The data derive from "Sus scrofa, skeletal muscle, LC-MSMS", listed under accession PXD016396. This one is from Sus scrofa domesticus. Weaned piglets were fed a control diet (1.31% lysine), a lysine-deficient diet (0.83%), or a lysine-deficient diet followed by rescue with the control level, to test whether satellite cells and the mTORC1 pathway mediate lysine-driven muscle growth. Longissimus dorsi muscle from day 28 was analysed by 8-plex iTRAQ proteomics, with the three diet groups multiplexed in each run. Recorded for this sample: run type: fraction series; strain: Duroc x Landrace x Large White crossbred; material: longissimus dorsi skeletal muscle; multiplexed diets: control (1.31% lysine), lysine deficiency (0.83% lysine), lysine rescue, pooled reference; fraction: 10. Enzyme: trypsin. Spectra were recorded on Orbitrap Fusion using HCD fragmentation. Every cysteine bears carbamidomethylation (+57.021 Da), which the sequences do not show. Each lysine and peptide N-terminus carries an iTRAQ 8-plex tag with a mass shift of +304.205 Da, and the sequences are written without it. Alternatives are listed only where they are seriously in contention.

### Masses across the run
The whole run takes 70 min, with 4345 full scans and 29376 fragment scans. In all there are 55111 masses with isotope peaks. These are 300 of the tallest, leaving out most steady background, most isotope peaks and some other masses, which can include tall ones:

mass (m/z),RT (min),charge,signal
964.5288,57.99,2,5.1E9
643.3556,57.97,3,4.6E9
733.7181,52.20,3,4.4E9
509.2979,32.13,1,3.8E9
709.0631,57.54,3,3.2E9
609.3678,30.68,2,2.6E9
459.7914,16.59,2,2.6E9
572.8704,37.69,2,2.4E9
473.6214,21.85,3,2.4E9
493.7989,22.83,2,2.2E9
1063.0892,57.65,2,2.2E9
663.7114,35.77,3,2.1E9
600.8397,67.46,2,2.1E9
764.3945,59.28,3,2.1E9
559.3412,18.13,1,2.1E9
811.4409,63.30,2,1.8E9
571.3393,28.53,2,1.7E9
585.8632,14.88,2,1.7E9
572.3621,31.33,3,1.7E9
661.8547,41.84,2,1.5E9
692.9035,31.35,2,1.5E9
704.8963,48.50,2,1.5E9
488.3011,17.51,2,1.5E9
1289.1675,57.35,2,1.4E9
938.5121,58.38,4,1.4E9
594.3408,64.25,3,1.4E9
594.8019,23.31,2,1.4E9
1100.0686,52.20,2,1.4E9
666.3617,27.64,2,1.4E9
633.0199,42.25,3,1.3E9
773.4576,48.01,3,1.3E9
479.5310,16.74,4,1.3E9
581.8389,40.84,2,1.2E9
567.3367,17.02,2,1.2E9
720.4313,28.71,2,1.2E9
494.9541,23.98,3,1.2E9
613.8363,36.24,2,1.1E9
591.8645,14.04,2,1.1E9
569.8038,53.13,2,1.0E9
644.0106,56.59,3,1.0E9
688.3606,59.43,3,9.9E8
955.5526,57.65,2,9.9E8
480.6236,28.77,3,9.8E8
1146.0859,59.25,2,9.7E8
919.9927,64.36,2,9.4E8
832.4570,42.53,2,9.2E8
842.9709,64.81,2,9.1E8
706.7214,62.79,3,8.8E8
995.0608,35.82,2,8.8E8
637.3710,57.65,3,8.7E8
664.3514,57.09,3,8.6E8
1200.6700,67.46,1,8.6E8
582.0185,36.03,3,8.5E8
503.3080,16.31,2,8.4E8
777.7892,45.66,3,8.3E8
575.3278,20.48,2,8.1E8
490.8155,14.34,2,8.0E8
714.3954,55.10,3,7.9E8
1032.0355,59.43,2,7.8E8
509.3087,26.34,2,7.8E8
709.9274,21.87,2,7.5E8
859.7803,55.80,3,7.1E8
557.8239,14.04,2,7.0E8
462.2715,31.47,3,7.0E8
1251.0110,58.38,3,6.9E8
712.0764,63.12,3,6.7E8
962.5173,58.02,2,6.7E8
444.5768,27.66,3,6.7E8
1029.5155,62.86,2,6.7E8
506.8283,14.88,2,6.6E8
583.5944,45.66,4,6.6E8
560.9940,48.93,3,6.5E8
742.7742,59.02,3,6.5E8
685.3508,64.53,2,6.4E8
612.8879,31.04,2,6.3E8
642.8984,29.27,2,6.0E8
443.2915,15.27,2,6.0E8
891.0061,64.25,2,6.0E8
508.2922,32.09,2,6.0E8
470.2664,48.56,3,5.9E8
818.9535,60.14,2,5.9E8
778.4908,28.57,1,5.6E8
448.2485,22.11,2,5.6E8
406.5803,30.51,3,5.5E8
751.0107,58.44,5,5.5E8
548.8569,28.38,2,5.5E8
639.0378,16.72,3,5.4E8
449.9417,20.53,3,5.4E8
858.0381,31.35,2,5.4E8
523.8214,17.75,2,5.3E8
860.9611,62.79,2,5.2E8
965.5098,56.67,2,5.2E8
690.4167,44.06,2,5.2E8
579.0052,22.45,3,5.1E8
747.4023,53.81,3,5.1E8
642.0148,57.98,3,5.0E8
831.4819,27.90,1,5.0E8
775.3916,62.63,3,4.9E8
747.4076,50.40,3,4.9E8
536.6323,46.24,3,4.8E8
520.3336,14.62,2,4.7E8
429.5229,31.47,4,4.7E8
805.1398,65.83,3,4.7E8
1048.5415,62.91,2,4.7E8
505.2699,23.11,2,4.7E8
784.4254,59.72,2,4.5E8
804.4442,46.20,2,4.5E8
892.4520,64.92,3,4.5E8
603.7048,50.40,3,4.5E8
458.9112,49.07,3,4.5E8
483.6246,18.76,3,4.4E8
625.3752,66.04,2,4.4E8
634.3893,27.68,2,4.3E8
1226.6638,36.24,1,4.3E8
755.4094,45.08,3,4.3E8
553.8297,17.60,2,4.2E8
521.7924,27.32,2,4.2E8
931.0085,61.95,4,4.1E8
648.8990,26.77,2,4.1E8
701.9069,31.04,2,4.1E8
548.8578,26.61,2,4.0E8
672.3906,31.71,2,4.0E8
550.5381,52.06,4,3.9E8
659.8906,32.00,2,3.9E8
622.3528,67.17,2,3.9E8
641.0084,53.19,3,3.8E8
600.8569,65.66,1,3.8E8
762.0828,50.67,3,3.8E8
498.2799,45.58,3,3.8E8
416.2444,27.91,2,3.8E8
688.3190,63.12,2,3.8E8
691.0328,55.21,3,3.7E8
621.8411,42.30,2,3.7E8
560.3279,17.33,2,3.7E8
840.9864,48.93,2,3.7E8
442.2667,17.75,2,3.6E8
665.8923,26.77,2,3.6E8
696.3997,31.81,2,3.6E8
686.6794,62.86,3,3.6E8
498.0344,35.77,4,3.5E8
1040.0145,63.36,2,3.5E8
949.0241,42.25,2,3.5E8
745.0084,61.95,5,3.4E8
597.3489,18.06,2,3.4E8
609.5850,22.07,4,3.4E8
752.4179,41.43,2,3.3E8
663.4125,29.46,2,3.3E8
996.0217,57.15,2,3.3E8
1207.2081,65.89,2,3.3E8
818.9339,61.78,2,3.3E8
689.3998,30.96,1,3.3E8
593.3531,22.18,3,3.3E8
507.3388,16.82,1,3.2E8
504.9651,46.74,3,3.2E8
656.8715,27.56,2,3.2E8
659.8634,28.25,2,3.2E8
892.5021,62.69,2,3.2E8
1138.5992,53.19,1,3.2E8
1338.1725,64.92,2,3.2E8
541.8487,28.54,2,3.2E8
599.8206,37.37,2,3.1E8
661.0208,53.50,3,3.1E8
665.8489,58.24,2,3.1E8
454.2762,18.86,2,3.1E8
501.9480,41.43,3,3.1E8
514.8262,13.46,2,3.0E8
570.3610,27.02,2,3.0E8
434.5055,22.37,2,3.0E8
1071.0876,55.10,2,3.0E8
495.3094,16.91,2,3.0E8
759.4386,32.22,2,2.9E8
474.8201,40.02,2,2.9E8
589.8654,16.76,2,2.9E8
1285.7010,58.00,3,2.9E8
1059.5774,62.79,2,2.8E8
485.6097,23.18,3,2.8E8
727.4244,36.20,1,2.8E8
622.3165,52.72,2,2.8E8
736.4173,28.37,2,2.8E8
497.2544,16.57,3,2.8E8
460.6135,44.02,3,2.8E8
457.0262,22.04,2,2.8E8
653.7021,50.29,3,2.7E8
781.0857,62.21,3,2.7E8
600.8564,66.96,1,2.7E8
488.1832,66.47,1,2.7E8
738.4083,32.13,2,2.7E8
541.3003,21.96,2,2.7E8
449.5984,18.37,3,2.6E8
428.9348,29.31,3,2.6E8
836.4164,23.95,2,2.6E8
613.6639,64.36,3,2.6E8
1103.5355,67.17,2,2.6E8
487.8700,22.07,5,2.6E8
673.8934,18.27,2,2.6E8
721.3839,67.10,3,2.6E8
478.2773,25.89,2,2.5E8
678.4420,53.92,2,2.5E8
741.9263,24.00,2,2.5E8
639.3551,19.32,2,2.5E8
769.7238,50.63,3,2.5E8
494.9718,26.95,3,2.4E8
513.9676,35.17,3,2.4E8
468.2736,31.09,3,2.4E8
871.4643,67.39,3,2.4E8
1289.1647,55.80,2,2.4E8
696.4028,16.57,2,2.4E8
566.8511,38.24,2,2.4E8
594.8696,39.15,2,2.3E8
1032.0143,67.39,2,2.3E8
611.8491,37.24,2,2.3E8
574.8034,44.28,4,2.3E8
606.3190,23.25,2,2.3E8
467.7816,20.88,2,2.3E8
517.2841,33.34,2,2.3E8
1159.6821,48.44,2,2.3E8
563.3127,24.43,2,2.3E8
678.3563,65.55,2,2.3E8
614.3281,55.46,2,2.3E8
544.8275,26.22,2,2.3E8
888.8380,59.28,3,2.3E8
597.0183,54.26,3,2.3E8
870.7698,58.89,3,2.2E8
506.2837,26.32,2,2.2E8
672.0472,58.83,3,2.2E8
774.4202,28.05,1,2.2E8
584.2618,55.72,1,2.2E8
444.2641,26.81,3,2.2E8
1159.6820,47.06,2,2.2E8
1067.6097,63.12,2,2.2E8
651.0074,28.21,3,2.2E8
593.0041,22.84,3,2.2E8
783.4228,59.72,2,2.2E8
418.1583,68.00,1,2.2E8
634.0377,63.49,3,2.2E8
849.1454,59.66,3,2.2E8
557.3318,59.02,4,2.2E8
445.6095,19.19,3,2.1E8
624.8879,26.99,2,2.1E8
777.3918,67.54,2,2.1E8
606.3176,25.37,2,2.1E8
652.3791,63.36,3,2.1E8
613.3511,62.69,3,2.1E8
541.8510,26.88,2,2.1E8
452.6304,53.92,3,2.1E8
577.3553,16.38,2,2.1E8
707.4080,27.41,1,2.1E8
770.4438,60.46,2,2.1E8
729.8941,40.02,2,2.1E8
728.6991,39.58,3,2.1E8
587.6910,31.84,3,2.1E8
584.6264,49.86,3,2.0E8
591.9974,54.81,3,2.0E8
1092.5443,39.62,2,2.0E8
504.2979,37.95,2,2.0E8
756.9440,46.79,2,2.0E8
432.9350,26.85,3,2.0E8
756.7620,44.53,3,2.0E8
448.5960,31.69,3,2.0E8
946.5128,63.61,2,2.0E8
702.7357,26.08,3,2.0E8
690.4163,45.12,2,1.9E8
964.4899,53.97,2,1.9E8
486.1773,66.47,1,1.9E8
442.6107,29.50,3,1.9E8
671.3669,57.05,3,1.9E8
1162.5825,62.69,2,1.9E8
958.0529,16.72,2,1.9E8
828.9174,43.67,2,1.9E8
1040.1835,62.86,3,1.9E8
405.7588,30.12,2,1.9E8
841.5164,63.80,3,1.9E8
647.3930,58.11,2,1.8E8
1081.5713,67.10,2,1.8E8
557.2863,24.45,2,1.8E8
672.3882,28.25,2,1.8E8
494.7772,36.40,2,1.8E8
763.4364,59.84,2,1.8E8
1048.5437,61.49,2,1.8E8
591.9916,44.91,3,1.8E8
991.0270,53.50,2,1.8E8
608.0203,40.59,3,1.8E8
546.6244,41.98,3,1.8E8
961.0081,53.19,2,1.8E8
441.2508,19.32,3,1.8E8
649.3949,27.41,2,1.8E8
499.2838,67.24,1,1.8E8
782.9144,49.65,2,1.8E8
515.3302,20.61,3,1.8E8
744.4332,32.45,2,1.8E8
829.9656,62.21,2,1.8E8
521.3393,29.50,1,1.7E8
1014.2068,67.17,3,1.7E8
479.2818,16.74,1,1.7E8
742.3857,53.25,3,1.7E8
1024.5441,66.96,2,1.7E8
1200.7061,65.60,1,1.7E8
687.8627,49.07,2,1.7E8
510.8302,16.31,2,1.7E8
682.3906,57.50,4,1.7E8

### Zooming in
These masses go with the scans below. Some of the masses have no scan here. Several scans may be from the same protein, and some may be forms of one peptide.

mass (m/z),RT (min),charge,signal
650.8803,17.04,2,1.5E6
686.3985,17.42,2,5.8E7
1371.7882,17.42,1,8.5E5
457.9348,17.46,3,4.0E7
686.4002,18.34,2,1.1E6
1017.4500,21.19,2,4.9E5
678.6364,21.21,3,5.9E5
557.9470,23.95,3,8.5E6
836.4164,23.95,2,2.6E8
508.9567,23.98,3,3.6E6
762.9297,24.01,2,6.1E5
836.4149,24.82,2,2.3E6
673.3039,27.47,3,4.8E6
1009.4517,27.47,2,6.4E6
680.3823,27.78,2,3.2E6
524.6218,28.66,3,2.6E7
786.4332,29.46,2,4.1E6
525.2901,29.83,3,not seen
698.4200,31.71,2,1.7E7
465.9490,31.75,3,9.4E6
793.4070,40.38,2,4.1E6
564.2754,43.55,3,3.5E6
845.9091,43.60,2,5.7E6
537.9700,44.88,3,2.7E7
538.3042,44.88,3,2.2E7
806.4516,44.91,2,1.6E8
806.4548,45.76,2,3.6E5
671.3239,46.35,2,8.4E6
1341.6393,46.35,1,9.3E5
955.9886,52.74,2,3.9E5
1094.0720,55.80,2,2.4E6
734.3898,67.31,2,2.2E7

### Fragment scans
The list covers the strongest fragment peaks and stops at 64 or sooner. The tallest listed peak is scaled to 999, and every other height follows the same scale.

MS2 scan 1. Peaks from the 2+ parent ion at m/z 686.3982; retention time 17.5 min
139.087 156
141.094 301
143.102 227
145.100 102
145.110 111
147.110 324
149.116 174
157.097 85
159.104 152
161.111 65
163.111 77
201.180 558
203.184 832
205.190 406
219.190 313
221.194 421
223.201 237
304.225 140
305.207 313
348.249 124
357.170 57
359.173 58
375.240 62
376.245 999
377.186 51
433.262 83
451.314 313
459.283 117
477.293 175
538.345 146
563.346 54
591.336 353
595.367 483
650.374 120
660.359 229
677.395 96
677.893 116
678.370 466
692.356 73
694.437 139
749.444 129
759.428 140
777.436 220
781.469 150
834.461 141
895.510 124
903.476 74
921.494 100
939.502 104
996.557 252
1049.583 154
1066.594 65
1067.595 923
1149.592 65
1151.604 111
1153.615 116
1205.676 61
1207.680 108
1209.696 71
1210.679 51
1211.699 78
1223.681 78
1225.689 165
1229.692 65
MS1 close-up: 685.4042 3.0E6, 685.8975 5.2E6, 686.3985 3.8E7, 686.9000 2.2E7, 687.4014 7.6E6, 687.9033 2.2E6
What each peak is: 451.314 y1 +K, 538.345 y2 +S, 595.367 y3 +G, 694.437 y4 +V, 781.469 y5 +S, 895.510 y6 +N, 996.557 y7 +T, 376.245 b1 +A, 477.293 b2 +T, 591.336 b3 +N, 678.370 b4 +S, 777.436 b5 +V, 834.461 b6 +G, 921.494 b7 +S, 459.283 b2-H2O, 660.359 b4-H2O, 759.428 b5-H2O, 903.476 b7-H2O, 348.249 a1, 563.346 a3, 650.374 a4, 749.444 a5, 677.395 parent-H2O++, 677.893 parent-NH3++
Ranking:
* ATNSVGSK - almost certain

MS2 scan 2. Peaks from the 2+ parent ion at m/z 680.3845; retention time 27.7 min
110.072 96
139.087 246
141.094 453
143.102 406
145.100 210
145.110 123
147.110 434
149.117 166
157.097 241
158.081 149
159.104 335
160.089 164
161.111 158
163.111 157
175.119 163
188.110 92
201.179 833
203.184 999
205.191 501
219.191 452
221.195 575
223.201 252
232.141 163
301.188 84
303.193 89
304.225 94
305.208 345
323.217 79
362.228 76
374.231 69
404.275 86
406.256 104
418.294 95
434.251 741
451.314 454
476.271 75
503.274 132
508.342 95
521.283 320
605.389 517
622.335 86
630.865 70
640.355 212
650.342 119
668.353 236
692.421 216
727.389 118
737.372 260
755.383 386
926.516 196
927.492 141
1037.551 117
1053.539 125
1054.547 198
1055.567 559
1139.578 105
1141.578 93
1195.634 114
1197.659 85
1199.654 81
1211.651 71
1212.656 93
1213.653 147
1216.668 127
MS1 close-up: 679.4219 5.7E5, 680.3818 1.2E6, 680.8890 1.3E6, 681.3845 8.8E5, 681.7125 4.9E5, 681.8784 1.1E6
What each peak is: 451.314 y1 +K, 508.342 y2 +G, 605.389 y3 +P, 692.421 y4 +S, 926.516 y6 +SF, 434.251 b1 +E, 521.283 b2 +S, 668.353 b3 +F, 755.383 b4 +S, 503.274 b2-H2O, 650.342 b3-H2O, 737.372 b4-H2O, 406.256 a1, 640.355 a3, 727.389 a4
Ranking:
* ESFSPGK - almost certain

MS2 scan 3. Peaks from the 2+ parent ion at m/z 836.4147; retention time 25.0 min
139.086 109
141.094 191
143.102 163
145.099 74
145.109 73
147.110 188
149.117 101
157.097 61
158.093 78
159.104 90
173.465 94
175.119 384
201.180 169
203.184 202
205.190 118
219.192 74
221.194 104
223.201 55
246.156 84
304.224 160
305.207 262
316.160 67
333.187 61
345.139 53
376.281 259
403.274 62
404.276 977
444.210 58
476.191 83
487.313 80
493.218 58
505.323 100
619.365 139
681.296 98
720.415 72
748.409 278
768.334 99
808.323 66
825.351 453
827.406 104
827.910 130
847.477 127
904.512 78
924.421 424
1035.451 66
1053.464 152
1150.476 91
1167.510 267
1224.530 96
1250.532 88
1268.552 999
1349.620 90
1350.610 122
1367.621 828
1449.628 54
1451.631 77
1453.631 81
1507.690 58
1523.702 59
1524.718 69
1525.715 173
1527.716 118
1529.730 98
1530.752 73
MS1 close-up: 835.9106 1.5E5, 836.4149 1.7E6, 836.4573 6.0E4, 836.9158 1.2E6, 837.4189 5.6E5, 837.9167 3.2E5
What each peak is: 175.119 y1 +R, 246.156 y2 +A, 333.187 y3 +S, 493.218 y4 +C, 681.296 y6 +ST, 768.334 y7 +S, 825.351 y8 +G, 924.421 y9 +V, 1053.464 y10 +E, 1167.510 y11 +N, 1268.552 y12 +T, 404.276 b1 +V, 505.323 b2 +T, 619.365 b3 +N, 748.409 b4 +E, 847.477 b5 +V, 904.512 b6 +G, 158.093 y1-NH3, 316.160 y3-NH3, 476.191 y4-NH3, 808.323 y8-NH3, 1035.451 y10-H2O, 1150.476 y11-NH3, 1250.532 y12-H2O, 487.313 b2-H2O, 376.281 a1, 720.415 a4, 827.406 parent-H2O++, 827.910 parent-NH3++, 157.097 internal VG, 345.139 internal TNE, 444.210 internal TNEV
Ranking:
* VTNEVGSSTCSAR - almost certain

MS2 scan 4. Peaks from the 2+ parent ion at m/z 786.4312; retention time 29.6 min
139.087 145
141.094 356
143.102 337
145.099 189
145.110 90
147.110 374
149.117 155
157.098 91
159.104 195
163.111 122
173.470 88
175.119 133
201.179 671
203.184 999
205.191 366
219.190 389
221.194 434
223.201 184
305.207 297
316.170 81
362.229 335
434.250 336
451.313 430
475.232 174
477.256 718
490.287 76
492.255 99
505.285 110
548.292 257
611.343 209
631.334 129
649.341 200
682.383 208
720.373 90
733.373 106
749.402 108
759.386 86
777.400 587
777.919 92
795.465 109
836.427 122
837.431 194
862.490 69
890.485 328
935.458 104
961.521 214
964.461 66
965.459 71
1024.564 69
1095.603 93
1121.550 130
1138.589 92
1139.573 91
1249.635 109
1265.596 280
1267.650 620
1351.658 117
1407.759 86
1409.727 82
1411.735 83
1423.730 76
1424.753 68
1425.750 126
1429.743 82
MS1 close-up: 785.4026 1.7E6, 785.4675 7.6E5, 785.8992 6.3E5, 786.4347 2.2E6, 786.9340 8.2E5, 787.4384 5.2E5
What each peak is: 451.313 y1 +K, 611.343 y2 +C, 682.383 y3 +A, 795.465 y4 +L, 1024.564 y6 +TQ, 1095.603 y7 +A, 362.229 b1 +G, 477.256 b2 +D, 548.292 b3 +A, 649.341 b4 +T, 777.400 b5 +Q, 890.485 b6 +L, 961.521 b7 +A, 1121.550 b8 +C, 631.334 b4-H2O, 759.386 b5-H2O, 749.402 a5, 862.490 a6, 777.919 parent-NH3++, 305.207 tag ion
Ranking:
* GDATQLACK - almost certain

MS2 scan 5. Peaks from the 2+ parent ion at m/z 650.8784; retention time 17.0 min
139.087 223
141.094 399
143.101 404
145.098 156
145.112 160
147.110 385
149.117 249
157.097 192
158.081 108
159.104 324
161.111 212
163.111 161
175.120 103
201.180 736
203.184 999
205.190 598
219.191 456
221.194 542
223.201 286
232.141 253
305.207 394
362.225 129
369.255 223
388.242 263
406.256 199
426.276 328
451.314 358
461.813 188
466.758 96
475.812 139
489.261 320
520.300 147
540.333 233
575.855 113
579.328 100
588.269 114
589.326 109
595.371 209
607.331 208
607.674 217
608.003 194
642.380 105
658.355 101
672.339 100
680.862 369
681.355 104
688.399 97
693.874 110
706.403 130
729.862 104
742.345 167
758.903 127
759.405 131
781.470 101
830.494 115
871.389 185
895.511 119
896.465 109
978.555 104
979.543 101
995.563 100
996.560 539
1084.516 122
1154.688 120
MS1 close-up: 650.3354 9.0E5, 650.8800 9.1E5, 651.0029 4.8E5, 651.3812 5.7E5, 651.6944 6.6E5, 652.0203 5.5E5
Against scan 1, the neutral mass is about 71.04 Da lighter. The peaks in common include scan 1's y1, y3, y5 and y6. Shifted by that mass: that scan's b2 to 406.256 (b1 here), b3 to 520.300 (b2 here), b4 to 607.331 (b3 here), b5 to 706.403 (b4 here).
What each peak is: 451.314 y1 +K, 595.371 y3 +GS, 781.470 y5 +SV, 895.511 y6 +N, 406.256 b1 +T, 520.300 b2 +N, 607.331 b3 +S, 706.403 b4 +V, 589.326 b3-H2O, 688.399 b4-H2O, 579.328 a3, 642.380 parent-NH3++
Ranking:
* TNSVGSK - more likely than not

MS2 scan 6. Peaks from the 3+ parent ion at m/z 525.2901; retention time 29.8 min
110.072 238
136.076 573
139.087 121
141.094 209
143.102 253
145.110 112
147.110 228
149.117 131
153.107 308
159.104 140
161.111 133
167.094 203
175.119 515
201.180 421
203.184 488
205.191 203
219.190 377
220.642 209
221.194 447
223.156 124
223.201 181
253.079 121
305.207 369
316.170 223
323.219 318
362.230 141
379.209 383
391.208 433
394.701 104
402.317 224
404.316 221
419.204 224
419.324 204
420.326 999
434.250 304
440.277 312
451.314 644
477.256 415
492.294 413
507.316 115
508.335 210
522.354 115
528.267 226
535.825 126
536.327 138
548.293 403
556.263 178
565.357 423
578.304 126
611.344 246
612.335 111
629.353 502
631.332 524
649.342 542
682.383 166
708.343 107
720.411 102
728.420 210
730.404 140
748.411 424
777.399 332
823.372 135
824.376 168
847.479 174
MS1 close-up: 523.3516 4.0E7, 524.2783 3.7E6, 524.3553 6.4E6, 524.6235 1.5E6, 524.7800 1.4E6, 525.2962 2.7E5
What each peak is: 451.314 y1 +K, 611.344 y2 +C, 682.383 y3 +A, 362.230 b1 +G, 477.256 b2 +D, 548.293 b3 +A, 649.342 b4 +T, 777.399 b5 +Q, 631.332 b4-H2O
Ranking:
* GDATQLACK picked at isotope +2 - almost certain

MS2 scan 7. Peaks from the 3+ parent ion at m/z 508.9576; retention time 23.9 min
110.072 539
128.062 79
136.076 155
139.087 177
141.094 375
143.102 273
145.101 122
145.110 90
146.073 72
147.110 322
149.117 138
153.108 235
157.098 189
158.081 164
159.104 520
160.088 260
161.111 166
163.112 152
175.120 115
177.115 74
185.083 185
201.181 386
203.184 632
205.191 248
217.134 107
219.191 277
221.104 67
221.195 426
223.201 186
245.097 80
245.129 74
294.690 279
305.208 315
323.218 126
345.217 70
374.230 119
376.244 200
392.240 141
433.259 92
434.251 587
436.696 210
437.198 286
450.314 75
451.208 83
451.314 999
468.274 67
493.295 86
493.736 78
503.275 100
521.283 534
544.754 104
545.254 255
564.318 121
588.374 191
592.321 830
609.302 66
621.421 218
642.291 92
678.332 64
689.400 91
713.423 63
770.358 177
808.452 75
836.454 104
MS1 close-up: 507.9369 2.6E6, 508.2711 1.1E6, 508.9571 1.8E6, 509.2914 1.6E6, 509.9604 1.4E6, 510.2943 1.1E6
What each peak is: 451.314 y1 +K, 588.374 y2 +H, 294.690 y2++, 345.217 y3++ +T, 392.240 b1 +S, 521.283 b2 +E, 592.321 b3 +A, 836.454 b5 +PF, 493.295 a2, 564.318 a3, 503.275 parent-NH3+++, 110.072 imm. H, 305.208 tag ion
Ranking:
* SEAPFTHK - almost certain

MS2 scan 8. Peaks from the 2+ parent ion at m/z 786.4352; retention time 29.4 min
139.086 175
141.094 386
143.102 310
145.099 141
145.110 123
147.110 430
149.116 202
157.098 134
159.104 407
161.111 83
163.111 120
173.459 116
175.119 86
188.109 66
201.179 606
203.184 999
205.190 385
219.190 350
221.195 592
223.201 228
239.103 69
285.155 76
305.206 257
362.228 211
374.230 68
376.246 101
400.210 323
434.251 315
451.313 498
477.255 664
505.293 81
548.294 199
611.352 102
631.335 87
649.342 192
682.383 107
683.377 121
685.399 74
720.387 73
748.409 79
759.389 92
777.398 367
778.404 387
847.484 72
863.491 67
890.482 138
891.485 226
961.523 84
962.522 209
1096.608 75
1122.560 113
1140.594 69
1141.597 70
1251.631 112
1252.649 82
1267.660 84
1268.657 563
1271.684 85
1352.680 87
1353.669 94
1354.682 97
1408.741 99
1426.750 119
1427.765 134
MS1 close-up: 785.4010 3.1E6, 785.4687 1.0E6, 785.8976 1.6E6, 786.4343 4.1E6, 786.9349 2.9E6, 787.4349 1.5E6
Same precursor as scan 4 and at about the same time. Recurring here: scan 4's b3, b4, b5, b6, b7, y1, y2 and y3.
What each peak is: 451.313 y1 +K, 611.352 y2 +C, 682.383 y3 +A, 362.228 b1 +G, 477.255 b2 +D, 548.294 b3 +A, 649.342 b4 +T, 777.398 b5 +Q, 890.482 b6 +L, 961.523 b7 +A, 631.335 b4-H2O, 759.389 b5-H2O
Ranking:
* GDATQLACK - almost certain

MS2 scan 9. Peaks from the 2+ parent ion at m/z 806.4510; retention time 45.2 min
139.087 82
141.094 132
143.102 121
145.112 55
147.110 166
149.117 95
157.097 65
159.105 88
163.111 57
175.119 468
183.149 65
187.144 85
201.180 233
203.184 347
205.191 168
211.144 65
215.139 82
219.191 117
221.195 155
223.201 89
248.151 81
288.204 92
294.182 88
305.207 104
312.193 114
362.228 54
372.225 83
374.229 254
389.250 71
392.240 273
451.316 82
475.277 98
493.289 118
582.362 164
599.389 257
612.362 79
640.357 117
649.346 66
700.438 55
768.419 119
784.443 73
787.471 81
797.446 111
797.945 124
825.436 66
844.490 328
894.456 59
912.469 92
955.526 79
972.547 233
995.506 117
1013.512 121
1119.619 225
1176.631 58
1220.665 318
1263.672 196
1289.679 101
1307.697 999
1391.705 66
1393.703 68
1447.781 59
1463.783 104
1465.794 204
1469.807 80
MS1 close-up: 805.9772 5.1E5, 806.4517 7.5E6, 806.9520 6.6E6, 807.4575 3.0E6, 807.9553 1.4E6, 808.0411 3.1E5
What each peak is: 175.119 y1 +R, 288.204 y2 +I, 389.250 y3 +T, 599.389 y5 +PL, 700.438 y6 +T, 787.471 y7 +S, 844.490 y8 +G, 972.547 y9 +Q, 1119.619 y10 +F, 1220.665 y11 +T, 392.240 b1 +S, 493.289 b2 +T, 640.357 b3 +F, 768.419 b4 +Q, 825.436 b5 +G, 912.469 b6 +S, 1013.512 b7 +T, 372.225 y3-NH3, 582.362 y5-NH3, 955.526 y9-NH3, 475.277 b2-H2O, 894.456 b6-H2O, 995.506 b7-H2O, 1307.697 b10-NH3, 612.362 a3, 797.446 parent-H2O++, 797.945 parent-NH3++, 183.149 internal PL-CO, 187.144 internal LT-CO, 211.144 internal PL, 215.139 internal LT, 294.182 internal TPL-H2O, 312.193 internal TPL
Ranking:
* STFQGSTPLTIR - almost certain

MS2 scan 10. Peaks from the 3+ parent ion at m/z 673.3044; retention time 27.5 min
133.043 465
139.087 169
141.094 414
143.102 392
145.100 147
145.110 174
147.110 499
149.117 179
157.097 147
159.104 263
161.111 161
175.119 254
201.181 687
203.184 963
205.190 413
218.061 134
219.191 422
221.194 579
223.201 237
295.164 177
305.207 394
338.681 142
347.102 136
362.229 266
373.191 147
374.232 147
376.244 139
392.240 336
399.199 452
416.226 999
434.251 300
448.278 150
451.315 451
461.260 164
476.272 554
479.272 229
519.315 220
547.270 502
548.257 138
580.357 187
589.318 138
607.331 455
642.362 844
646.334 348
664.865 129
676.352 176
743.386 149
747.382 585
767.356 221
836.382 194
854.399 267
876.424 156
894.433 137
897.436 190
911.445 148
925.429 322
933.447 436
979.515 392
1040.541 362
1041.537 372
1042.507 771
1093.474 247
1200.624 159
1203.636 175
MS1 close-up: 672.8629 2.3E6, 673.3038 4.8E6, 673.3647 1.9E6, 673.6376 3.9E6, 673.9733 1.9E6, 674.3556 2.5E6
What each peak is: 175.119 y1 +R, 416.226 y4 +PGS, 547.270 y5 +M, 646.334 y6 +V, 747.382 y7 +T, 876.424 y8 +E, 933.447 y9 +G, 1093.474 y10 +C, 392.240 b1 +S, 479.272 b2 +S, 607.331 b3 +Q, 767.356 b4 +C, 854.399 b5 +S, 925.429 b6 +A, 399.199 y4-NH3, 461.260 b2-H2O, 589.318 b3-H2O, 836.382 b5-H2O, 897.436 a6, 347.102 internal CGE, 133.043 imm. C(cam)
Ranking:
* SSQCSACGETVMPGSR - almost certain

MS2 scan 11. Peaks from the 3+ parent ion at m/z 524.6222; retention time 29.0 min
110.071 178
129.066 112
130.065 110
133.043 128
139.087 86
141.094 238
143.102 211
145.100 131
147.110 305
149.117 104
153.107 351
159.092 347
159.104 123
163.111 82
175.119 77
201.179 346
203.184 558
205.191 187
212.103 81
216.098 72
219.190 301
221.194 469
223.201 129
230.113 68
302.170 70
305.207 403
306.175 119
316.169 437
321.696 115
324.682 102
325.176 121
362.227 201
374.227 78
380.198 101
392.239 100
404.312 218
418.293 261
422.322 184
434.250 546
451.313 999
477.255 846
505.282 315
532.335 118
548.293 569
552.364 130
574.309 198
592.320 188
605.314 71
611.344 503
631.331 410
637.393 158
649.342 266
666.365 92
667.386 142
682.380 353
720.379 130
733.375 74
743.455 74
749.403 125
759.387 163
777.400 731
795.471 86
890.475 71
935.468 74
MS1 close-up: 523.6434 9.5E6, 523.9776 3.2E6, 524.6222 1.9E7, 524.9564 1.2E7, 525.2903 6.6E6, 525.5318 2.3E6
Same neutral mass as scan 4, in a different charge state. Recurring here: that scan's b3, b4, b5, b6, y1, y2, y3 and y4.
What each peak is: 451.313 y1 +K, 611.344 y2 +C, 306.175 y2++, 682.380 y3 +A, 795.471 y4 +L, 362.227 b1 +G, 477.255 b2 +D, 548.293 b3 +A, 649.342 b4 +T, 777.400 b5 +Q, 890.475 b6 +L, 631.331 b4-H2O, 759.387 b5-H2O, 749.403 a5, 133.043 imm. C(cam), 305.207 tag ion
Ranking:
* GDATQLACK - almost certain

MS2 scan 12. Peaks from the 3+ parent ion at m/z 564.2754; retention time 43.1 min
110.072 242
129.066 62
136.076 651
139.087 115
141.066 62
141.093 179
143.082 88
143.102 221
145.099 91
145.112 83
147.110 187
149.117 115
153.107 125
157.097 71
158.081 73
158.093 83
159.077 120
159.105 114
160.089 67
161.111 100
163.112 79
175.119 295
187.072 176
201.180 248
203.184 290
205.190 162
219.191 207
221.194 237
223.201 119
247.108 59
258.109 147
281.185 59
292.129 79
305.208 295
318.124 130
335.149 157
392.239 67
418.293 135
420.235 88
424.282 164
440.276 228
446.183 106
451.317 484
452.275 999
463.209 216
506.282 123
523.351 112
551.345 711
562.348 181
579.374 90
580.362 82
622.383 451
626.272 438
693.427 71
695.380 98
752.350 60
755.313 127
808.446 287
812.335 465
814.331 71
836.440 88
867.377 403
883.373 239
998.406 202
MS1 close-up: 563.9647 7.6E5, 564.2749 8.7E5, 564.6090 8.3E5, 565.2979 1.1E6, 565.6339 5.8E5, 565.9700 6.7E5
What each peak is: 175.119 y1 +R, 335.149 y2 +C, 463.209 y3 +Q, 626.272 y4 +Y, 755.313 y5 +E, 812.335 y6 +G, 883.373 y7 +A, 998.406 y8 +D, 551.345 b2 +FV, 622.383 b3 +A, 693.427 b4 +A, 808.446 b5 +D, 158.093 y1-NH3, 318.124 y2-NH3, 446.183 y3-NH3, 424.282 a1, 523.351 a2, 129.066 internal AG, 143.082 internal AA, 159.077 internal AD-CO, 187.072 internal AD, 258.109 internal AAD, 292.129 internal YQ, 136.076 imm. Y
Ranking:
* FVAADAGEYQCR - almost certain

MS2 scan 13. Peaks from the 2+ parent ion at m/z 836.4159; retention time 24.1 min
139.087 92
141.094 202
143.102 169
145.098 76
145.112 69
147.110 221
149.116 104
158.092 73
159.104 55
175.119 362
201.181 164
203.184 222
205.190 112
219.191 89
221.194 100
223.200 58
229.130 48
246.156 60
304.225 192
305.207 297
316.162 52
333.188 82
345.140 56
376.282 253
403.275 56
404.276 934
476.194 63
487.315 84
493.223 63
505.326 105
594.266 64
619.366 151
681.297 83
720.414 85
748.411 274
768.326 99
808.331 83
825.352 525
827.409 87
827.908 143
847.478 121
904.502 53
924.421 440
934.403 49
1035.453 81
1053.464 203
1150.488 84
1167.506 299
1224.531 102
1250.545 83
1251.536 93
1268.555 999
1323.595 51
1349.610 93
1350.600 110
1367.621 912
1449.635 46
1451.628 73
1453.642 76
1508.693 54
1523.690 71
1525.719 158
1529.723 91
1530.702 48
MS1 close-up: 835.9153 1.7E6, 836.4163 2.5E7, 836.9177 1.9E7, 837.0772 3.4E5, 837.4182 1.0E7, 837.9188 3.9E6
The same precursor as scan 3. Shared peaks include scan 3's y4, y6, y7, y8, y9, y10, y11 and y12.
What each peak is: 175.119 y1 +R, 246.156 y2 +A, 333.188 y3 +S, 493.223 y4 +C, 594.266 y5 +T, 681.297 y6 +S, 768.326 y7 +S, 825.352 y8 +G, 924.421 y9 +V, 1053.464 y10 +E, 1167.506 y11 +N, 1268.555 y12 +T, 404.276 b1 +V, 505.326 b2 +T, 619.366 b3 +N, 748.411 b4 +E, 847.478 b5 +V, 904.502 b6 +G, 158.092 y1-NH3, 229.130 y2-NH3, 316.162 y3-NH3, 476.194 y4-NH3, 808.331 y8-NH3, 1035.453 y10-H2O, 1150.488 y11-NH3, 1250.545 y12-H2O, 1251.536 y12-NH3, 487.315 b2-H2O, 376.282 a1, 720.414 a4, 827.409 parent-H2O++, 827.908 parent-NH3++, 345.140 internal TNE
Ranking:
* VTNEVGSSTCSAR - almost certain

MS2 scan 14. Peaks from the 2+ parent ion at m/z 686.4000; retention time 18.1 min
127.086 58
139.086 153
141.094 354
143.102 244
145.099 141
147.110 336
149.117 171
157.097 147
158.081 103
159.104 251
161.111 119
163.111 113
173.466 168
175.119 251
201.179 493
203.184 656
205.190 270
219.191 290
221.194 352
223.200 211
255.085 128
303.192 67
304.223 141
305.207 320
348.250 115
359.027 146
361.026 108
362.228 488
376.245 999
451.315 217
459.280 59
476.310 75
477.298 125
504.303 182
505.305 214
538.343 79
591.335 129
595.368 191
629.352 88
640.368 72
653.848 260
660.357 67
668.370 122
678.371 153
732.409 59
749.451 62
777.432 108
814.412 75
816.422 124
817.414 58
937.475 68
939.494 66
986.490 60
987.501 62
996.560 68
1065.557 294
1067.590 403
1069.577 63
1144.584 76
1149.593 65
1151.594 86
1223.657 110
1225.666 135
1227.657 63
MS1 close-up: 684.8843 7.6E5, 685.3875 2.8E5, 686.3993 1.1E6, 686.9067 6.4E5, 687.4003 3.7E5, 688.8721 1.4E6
The same precursor as scan 1. Recurring here: that scan's b2, b3, b4, b5, y1, y2, y3 and y7.
What each peak is: 451.315 y1 +K, 538.343 y2 +S, 595.368 y3 +G, 996.560 y7, 376.245 b1 +A, 477.298 b2 +T, 591.335 b3 +N, 678.371 b4 +S, 777.432 b5 +V, 459.280 b2-H2O, 660.357 b4-H2O, 817.414 b6-NH3, 348.250 a1
Ranking:
* ATNSVGSK - almost certain

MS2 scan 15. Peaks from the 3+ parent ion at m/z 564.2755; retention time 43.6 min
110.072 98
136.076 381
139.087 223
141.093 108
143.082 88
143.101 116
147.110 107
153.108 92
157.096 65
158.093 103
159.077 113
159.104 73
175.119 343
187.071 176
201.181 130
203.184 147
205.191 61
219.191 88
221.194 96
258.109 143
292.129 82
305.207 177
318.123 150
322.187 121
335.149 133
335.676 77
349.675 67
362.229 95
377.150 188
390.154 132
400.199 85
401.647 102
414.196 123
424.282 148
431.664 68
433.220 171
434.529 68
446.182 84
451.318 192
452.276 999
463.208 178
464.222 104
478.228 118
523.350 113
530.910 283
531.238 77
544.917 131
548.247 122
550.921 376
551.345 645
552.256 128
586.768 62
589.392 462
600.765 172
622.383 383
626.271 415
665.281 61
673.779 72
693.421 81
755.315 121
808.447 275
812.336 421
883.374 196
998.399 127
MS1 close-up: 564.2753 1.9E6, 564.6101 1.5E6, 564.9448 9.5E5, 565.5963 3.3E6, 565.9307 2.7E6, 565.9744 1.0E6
Same precursor as scan 12. Recurring here: scan 12's y1, y2, y3, y4, y5, y6, y7 and y8.
What each peak is: 175.119 y1 +R, 335.149 y2 +C, 463.208 y3 +Q, 626.271 y4 +Y, 755.315 y5 +E, 812.336 y6 +G, 883.374 y7 +A, 998.399 y8 +D, 452.276 b1 +F, 551.345 b2 +V, 622.383 b3 +A, 693.421 b4 +A, 808.447 b5 +D, 158.093 y1-NH3, 318.123 y2-NH3, 446.182 y3-NH3, 424.282 a1, 523.350 a2, 143.082 internal AA, 159.077 internal AD-CO, 187.071 internal AD, 258.109 internal AAD, 292.129 internal YQ, 136.076 imm. Y
Ranking:
* FVAADAGEYQCR - almost certain

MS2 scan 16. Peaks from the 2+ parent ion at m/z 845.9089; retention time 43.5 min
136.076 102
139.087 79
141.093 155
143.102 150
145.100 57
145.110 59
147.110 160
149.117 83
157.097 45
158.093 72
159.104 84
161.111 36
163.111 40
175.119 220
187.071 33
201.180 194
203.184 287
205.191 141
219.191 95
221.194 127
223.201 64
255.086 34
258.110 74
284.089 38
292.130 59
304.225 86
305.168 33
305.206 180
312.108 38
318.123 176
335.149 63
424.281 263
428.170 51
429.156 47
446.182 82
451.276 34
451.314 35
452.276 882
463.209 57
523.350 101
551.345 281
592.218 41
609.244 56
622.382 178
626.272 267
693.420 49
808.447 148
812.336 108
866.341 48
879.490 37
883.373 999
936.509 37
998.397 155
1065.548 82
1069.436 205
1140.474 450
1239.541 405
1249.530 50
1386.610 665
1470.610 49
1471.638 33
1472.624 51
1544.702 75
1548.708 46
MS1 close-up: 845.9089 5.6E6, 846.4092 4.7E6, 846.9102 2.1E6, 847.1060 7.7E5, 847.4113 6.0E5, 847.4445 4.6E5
Same neutral mass as scan 12, at another charge and at about the same time. Shared peaks include that scan's b5, y1, y2, y3, y4, y6, y7 and y8.
What each peak is: 175.119 y1 +R, 335.149 y2 +C, 463.209 y3 +Q, 626.272 y4 +Y, 812.336 y6 +GE, 883.373 y7 +A, 998.397 y8 +D, 1069.436 y9 +A, 1140.474 y10 +A, 1239.541 y11 +V, 452.276 b1 +F, 551.345 b2 +V, 622.382 b3 +A, 693.420 b4 +A, 808.447 b5 +D, 879.490 b6 +A, 936.509 b7 +G, 1065.548 b8 +E, 158.093 y1-NH3, 318.123 y2-NH3, 446.182 y3-NH3, 609.244 y4-NH3, 866.341 y7-NH3, 424.281 a1, 523.350 a2, 187.071 internal AD, 258.110 internal AAD, 292.130 internal YQ, 136.076 imm. Y
Ranking:
* FVAADAGEYQCR - almost certain

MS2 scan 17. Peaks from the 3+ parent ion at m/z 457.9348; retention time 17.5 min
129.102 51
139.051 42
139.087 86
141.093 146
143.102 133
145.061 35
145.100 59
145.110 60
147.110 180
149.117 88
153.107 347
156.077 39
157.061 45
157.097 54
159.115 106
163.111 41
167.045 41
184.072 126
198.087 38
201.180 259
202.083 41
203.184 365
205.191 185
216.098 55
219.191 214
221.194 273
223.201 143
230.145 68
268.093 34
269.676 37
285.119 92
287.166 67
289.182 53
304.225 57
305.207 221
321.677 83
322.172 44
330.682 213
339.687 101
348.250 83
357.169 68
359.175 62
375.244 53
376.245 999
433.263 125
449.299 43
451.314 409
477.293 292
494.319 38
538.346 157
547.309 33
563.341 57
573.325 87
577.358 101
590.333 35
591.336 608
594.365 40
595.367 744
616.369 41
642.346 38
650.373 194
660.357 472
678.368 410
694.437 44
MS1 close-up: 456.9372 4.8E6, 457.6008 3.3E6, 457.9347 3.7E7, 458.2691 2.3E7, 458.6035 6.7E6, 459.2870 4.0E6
Same neutral mass as scan 1, at another charge and at about the same time. Recurring here: scan 1's b1, b2, b3, b4, y1, y2, y3 and y4.
What each peak is: 451.314 y1 +K, 538.346 y2 +S, 269.676 y2++, 595.367 y3 +G, 694.437 y4 +V, 376.245 b1 +A, 477.293 b2 +T, 591.336 b3 +N, 678.368 b4 +S, 577.358 y3-H2O, 289.182 y3-H2O++, 573.325 b3-H2O, 660.357 b4-H2O, 348.250 a1, 449.299 a2, 563.341 a3, 650.373 a4, 129.102 internal VG-CO, 145.061 internal GS, 157.097 internal VG, 184.072 internal NS-H2O, 198.087 internal TN-H2O, 202.083 internal NS, 216.098 internal TN
Ranking:
* ATNSVGSK - almost certain

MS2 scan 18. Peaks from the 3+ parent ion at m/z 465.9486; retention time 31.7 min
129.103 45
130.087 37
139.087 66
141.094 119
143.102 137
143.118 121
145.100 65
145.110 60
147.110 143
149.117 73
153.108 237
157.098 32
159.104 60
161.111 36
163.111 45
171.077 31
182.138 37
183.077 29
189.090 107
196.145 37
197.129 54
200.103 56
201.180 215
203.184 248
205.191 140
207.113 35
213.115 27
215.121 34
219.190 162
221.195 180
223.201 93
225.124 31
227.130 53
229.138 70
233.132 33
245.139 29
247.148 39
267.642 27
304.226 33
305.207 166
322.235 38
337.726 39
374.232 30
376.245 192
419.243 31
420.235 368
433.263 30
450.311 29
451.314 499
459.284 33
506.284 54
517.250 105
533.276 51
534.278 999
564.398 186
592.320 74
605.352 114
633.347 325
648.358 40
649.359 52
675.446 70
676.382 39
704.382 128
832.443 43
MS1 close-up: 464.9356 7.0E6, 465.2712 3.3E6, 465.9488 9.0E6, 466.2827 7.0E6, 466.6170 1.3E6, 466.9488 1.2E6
What each peak is: 451.314 y1 +K, 564.398 y2 +L, 420.235 b1 +N(deam), 534.278 b2 +N, 633.347 b3 +V, 704.382 b4 +A, 832.443 b5 +Q, 517.250 b2-NH3, 506.284 a2, 605.352 a3, 200.103 internal AQ, 305.207 tag ion
Ranking:
* N(deam)NVAQLK - almost certain

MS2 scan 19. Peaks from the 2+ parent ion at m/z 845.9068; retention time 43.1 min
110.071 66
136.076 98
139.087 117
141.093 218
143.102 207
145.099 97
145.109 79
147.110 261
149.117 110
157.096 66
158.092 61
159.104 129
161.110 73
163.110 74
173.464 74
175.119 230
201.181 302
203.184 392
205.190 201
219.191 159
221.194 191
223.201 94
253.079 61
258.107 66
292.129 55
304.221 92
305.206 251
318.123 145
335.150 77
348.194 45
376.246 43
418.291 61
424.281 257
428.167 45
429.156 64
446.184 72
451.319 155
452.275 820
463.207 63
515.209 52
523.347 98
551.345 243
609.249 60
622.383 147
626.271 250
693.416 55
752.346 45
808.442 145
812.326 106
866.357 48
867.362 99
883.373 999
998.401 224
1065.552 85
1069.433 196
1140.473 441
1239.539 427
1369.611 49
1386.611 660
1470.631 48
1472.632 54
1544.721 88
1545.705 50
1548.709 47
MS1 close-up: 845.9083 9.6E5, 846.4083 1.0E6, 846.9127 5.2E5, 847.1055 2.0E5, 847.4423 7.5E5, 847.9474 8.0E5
Same precursor as scan 16 and at about the same time. Recurring here: that scan's y3, y4, y6, y7, y8, y9, y10 and y11.
What each peak is: 175.119 y1 +R, 335.150 y2 +C, 463.207 y3 +Q, 626.271 y4 +Y, 812.326 y6 +GE, 883.373 y7 +A, 998.401 y8 +D, 1069.433 y9 +A, 1140.473 y10 +A, 1239.539 y11 +V, 452.275 b1 +F, 551.345 b2 +V, 622.383 b3 +A, 693.416 b4 +A, 808.442 b5 +D, 1065.552 b8 +AGE, 158.092 y1-NH3, 318.123 y2-NH3, 446.184 y3-NH3, 609.249 y4-NH3, 866.357 y7-NH3, 424.281 a1, 523.347 a2, 258.107 internal AAD, 292.129 internal YQ, 136.076 imm. Y
Ranking:
* FVAADAGEYQCR - almost certain

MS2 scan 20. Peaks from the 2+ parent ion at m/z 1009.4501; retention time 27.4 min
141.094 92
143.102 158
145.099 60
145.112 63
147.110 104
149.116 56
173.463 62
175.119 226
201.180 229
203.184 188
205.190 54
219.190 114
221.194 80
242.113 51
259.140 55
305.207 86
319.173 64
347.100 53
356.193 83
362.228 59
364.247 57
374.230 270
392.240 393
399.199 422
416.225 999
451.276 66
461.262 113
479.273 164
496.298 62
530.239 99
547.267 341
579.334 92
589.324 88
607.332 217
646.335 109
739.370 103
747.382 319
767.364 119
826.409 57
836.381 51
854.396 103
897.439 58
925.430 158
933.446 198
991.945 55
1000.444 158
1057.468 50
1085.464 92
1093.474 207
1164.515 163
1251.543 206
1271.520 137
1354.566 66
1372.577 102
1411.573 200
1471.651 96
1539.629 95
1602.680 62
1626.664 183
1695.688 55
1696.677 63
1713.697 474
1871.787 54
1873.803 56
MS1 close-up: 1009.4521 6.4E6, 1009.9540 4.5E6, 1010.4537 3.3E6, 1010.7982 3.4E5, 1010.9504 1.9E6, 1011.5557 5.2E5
Same neutral mass as scan 10, at another charge and at about the same time. Recurring here: that scan's b6, y1, y4, y5, y6, y7, y9 and y10.
What each peak is: 175.119 y1 +R, 319.173 y3 +GS, 416.225 y4 +P, 547.267 y5 +M, 646.335 y6 +V, 747.382 y7 +T, 933.446 y9 +GE, 1093.474 y10 +C, 1164.515 y11 +A, 1251.543 y12 +S, 1411.573 y13 +C, 1539.629 y14 +Q, 1626.664 y15 +S, 392.240 b1 +S, 479.273 b2 +S, 607.332 b3 +Q, 767.364 b4 +C, 854.396 b5 +S, 925.430 b6 +A, 1085.464 b7 +C, 1271.520 b9 +GE, 1372.577 b10 +T, 1471.651 b11 +V, 1602.680 b12 +M, 399.199 y4-NH3, 530.239 y5-NH3, 461.262 b2-H2O, 589.324 b3-H2O, 836.381 b5-H2O, 1354.566 b10-H2O, 364.247 a1, 451.276 a2, 579.334 a3, 739.370 a4, 897.439 a6, 1057.468 a7, 1000.444 parent-H2O++, 242.113 internal PGS, 347.100 internal CGE
Ranking:
* SSQCSACGETVMPGSR - almost certain

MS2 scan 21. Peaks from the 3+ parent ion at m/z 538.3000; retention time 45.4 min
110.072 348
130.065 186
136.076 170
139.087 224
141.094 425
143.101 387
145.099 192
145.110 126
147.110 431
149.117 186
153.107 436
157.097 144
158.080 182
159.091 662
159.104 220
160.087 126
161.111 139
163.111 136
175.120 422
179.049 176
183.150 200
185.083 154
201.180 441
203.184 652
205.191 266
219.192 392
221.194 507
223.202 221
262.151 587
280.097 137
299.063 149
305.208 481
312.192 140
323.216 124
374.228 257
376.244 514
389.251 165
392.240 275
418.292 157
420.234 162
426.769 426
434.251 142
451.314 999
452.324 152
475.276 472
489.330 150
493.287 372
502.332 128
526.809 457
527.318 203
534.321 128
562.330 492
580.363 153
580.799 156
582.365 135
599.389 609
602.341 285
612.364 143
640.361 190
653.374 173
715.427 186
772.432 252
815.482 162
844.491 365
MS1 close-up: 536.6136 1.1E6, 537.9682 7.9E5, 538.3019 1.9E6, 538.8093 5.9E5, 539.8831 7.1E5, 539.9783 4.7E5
What each peak is: 175.120 y1 +R, 389.251 y3 +TI, 502.332 y4 +L, 599.389 y5 +P, 844.491 y8 +GST, 392.240 b1 +S, 493.287 b2 +T, 640.361 b3 +F, 582.365 y5-NH3, 475.276 b2-H2O, 612.364 a3
Ranking:
* STFQGSTPLTIR picked at isotope +1 - more likely than not
* STFQ(deam)GSTPLTIR - less likely
Deamidation and a 13C precursor both add about 1 Da.

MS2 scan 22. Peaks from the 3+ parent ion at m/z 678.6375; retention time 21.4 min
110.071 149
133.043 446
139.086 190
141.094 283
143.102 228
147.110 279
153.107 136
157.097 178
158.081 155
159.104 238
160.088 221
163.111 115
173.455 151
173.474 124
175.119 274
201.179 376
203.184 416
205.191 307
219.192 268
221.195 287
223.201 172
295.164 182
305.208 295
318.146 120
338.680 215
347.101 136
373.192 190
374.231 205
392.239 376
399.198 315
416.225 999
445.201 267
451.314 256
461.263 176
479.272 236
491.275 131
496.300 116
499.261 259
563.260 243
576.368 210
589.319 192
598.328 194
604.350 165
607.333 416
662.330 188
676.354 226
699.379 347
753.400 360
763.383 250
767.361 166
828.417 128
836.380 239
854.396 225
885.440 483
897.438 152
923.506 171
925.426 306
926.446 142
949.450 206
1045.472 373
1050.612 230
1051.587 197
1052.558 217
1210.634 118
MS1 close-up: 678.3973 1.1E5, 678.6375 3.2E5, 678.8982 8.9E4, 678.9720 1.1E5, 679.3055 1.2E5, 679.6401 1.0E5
Compared with scan 10, this peptide measures about 16.00 Da heavier. Recurring here: that scan's b1, b2, b3, b4, b5, b6, y1 and y4. Shifted by that mass: scan 10's y5 to 563.260, y6 to 662.330, y7 to 763.383, y9 to 949.450.
What each peak is: 175.119 y1 +R, 160.088 y3++ +GS, 416.225 y4 +P, 563.260 y5 +M(ox), 662.330 y6 +V, 763.383 y7 +T, 949.450 y9 +GE, 392.239 b1 +S, 479.272 b2 +S, 607.333 b3 +Q, 767.361 b4 +C, 854.396 b5 +S, 925.426 b6 +A, 399.198 y4-NH3, 499.261 y5-CH4SO, 598.328 y6-CH4SO, 699.379 y7-CH4SO, 373.192 y7-H2O++, 828.417 y8-CH4SO, 885.440 y9-CH4SO, 1045.472 y10-CH4SO, 461.263 b2-H2O, 589.319 b3-H2O, 836.380 b5-H2O, 897.438 a6, 347.101 internal CGE, 133.043 imm. C(cam)
Ranking:
* SSQCSACGETVM(ox)PGSR - almost certain

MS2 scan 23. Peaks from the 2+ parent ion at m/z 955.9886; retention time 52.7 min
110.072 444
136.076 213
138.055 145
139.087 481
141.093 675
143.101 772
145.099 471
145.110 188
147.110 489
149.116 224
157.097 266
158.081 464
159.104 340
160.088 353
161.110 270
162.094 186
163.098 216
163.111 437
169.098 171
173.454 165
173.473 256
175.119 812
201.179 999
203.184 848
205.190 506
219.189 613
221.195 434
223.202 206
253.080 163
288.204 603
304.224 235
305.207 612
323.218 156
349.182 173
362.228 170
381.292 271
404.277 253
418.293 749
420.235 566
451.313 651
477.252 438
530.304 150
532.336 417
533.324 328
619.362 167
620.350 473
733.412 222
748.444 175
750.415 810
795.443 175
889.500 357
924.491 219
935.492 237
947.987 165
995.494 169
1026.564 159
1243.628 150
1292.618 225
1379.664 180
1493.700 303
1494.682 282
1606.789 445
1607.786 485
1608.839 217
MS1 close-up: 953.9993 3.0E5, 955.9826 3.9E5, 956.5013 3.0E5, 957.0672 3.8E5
What each peak is: 175.119 y1 +R, 288.204 y2 +I, 750.415 y6, 1292.618 y12, 1379.664 y13 +S, 1493.700 y14 +N, 418.293 b1 +L, 532.336 b2 +N, 619.362 b3 +S, 733.412 b5 +GG
Ranking:
* LNSGGPSEDSFVEIR - almost certain

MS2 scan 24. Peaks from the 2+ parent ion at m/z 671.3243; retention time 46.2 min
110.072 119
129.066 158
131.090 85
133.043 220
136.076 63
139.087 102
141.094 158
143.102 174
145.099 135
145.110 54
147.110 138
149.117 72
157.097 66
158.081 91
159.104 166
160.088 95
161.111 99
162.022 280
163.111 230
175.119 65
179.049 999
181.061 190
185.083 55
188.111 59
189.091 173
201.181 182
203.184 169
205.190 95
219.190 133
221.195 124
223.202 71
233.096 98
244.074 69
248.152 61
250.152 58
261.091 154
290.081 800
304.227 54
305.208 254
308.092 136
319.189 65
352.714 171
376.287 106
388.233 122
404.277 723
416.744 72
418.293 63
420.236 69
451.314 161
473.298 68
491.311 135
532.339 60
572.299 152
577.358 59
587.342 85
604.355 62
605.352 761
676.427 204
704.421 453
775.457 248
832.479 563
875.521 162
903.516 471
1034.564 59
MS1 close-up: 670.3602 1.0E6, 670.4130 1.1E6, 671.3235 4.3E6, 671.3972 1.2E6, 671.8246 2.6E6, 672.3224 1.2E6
What each peak is: 179.049 y1 +C, 308.092 y2 +E, 404.277 b1 +V, 491.311 b2 +S, 605.352 b3 +N, 704.421 b4 +V, 775.457 b5 +A, 832.479 b6 +G, 903.516 b7 +A, 1034.564 b8 +M, 290.081 y2-H2O, 473.298 b2-H2O, 587.342 b3-H2O, 376.287 a1, 577.358 a3, 676.427 a4, 875.521 a7, 129.066 internal AG, 233.096 internal ME-CO, 261.091 internal ME, 133.043 imm. C(cam)
Ranking:
* VSNVAGAMEC - almost certain

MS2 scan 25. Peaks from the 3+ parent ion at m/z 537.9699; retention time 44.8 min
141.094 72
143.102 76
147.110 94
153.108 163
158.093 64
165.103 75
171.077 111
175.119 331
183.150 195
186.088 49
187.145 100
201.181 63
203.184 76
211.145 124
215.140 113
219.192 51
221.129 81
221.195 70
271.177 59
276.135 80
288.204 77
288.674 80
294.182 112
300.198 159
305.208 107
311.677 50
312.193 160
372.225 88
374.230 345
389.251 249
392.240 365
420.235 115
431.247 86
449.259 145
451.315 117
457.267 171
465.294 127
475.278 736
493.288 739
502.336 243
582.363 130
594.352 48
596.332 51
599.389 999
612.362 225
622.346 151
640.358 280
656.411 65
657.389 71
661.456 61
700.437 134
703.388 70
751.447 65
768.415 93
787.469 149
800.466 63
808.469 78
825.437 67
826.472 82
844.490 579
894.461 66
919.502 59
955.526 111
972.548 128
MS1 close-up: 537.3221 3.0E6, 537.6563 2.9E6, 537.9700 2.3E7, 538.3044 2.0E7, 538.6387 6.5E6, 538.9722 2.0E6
Same neutral mass as scan 9, in a different charge state and at about the same time. Recurring here: that scan's y1, y2, y3, y5, y6, y7, y8 and y9.
What each peak is: 175.119 y1 +R, 288.204 y2 +I, 389.251 y3 +T, 502.336 y4 +L, 599.389 y5 +P, 300.198 y5++, 700.437 y6 +T, 787.469 y7 +S, 844.490 y8 +G, 972.548 y9 +Q, 493.288 b2 +ST, 640.358 b3 +F, 768.415 b4 +Q, 825.437 b5 +G, 158.093 y1-NH3, 271.177 y2-NH3, 372.225 y3-NH3, 582.363 y5-NH3, 826.472 y8-H2O, 955.526 y9-NH3, 475.278 b2-H2O, 622.346 b3-H2O, 894.461 b6-H2O, 465.294 a2, 612.362 a3, 183.150 internal PL-CO, 186.088 internal QG, 187.145 internal LT-CO, 211.145 internal PL, 215.140 internal LT, 276.135 internal FQ, 294.182 internal TPL-H2O, 312.193 internal TPL
Ranking:
* STFQGSTPLTIR - almost certain

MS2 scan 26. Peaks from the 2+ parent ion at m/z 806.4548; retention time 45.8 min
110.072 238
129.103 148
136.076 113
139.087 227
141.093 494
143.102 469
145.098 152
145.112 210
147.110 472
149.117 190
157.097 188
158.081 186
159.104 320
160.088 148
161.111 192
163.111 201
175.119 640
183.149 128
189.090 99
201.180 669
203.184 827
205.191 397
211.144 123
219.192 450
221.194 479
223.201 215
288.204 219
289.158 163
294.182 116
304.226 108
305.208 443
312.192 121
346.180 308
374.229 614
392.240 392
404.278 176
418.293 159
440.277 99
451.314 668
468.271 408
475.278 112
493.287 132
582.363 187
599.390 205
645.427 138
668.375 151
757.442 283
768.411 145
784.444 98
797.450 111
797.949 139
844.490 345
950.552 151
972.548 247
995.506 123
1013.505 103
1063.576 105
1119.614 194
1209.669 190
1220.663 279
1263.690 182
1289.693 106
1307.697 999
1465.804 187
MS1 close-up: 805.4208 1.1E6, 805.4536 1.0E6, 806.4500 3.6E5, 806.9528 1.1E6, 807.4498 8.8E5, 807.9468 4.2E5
The same neutral mass as scan 25, at another charge. The peaks in common include scan 25's b2, b4, y1, y2, y5, y8 and y9.
What each peak is: 175.119 y1 +R, 288.204 y2 +I, 599.390 y5 +PLT, 844.490 y8 +GST, 972.548 y9 +Q, 1119.614 y10 +F, 1220.663 y11 +T, 392.240 b1 +S, 493.287 b2 +T, 768.411 b4 +FQ, 1013.505 b7 +GST, 582.363 y5-NH3, 475.278 b2-H2O, 995.506 b7-H2O, 1307.697 b10-NH3, 797.450 parent-H2O++, 797.949 parent-NH3++, 294.182 internal TPL-H2O, 312.192 internal TPL
Ranking:
* STFQGSTPLTIR - almost certain

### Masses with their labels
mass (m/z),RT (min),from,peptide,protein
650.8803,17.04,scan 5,TNSVGSK (uncertain),"Ig-like domain-containing protein (A0A5G2QM05), if the peptide is right"
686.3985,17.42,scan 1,ATNSVGSK,Ig-like domain-containing protein (A0A5G2QM05)
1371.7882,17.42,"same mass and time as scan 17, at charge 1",ATNSVGSK,Ig-like domain-containing protein (A0A5G2QM05)
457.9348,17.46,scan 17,ATNSVGSK,Ig-like domain-containing protein (A0A5G2QM05)
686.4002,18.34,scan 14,ATNSVGSK,Ig-like domain-containing protein (A0A5G2QM05)
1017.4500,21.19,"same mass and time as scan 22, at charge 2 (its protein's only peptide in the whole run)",SSQCSACGETVM(ox)PGSR,FHL3 (rests on one peptide)
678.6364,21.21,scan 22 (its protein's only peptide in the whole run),SSQCSACGETVM(ox)PGSR,FHL3 (rests on one peptide)
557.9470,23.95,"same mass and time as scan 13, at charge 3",VTNEVGSSTCSAR,Ig-like domain-containing protein (A0A5G2QM05)
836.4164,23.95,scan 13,VTNEVGSSTCSAR,Ig-like domain-containing protein (A0A5G2QM05)
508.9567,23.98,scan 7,SEAPFTHK,NEXN
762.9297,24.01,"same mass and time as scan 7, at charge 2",SEAPFTHK,NEXN
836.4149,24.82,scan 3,VTNEVGSSTCSAR,Ig-like domain-containing protein (A0A5G2QM05)
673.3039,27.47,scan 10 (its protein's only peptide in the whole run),SSQCSACGETVMPGSR,FHL3 (rests on one peptide)
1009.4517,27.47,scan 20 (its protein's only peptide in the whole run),SSQCSACGETVMPGSR,FHL3 (rests on one peptide)
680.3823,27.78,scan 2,ESFSPGK,NEXN
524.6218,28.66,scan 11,GDATQLACK,Ig-like domain-containing protein (A0A5G2QM05)
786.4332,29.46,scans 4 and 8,GDATQLACK,Ig-like domain-containing protein (A0A5G2QM05)
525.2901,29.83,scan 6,GDATQLACK picked at isotope +2,Ig-like domain-containing protein (A0A5G2QM05)
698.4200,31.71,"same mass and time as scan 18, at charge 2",N(deam)NVAQLK,Ig-like domain-containing protein (A0A5G2QM05)
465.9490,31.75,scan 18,N(deam)NVAQLK,Ig-like domain-containing protein (A0A5G2QM05)
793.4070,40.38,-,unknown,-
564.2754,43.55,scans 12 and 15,FVAADAGEYQCR,Ig-like domain-containing protein (A0A5G2QM05)
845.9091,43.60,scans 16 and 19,FVAADAGEYQCR,Ig-like domain-containing protein (A0A5G2QM05)
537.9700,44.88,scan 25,STFQGSTPLTIR,Ig-like domain-containing protein (A0A5G2QM05)
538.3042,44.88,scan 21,STFQGSTPLTIR picked at isotope +1 (uncertain),Ig-like domain-containing protein (A0A5G2QM05)
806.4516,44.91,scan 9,STFQGSTPLTIR,Ig-like domain-containing protein (A0A5G2QM05)
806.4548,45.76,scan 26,STFQGSTPLTIR,Ig-like domain-containing protein (A0A5G2QM05)
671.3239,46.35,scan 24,VSNVAGAMEC,Ig-like domain-containing protein (A0A5G2QM05)
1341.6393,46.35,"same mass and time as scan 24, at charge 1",VSNVAGAMEC,Ig-like domain-containing protein (A0A5G2QM05)
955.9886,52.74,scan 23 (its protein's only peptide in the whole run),LNSGGPSEDSFVEIR,OPTN (rests on one peptide)
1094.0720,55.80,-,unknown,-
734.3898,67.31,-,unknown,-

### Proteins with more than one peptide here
- Scans 1, 3, 4, 6, 8, 9, 11, 12, 13, 14, 15, 16, 17, 18, 19, 21, 24, 25 and 26: 7 peptides of Ig-like domain-containing protein (A0A5G2QM05). These scans cover residues 40-46, 146-153, 186-197, 239-248, 273-281 and 414-438 of its 545 residues. Scan 5 may belong here too.
- Scans 2 and 7: 2 peptides of Nexilin (NEXN, A0A4X1UPZ9). These scans cover residues 280-286 and 543-550 of its 716 residues.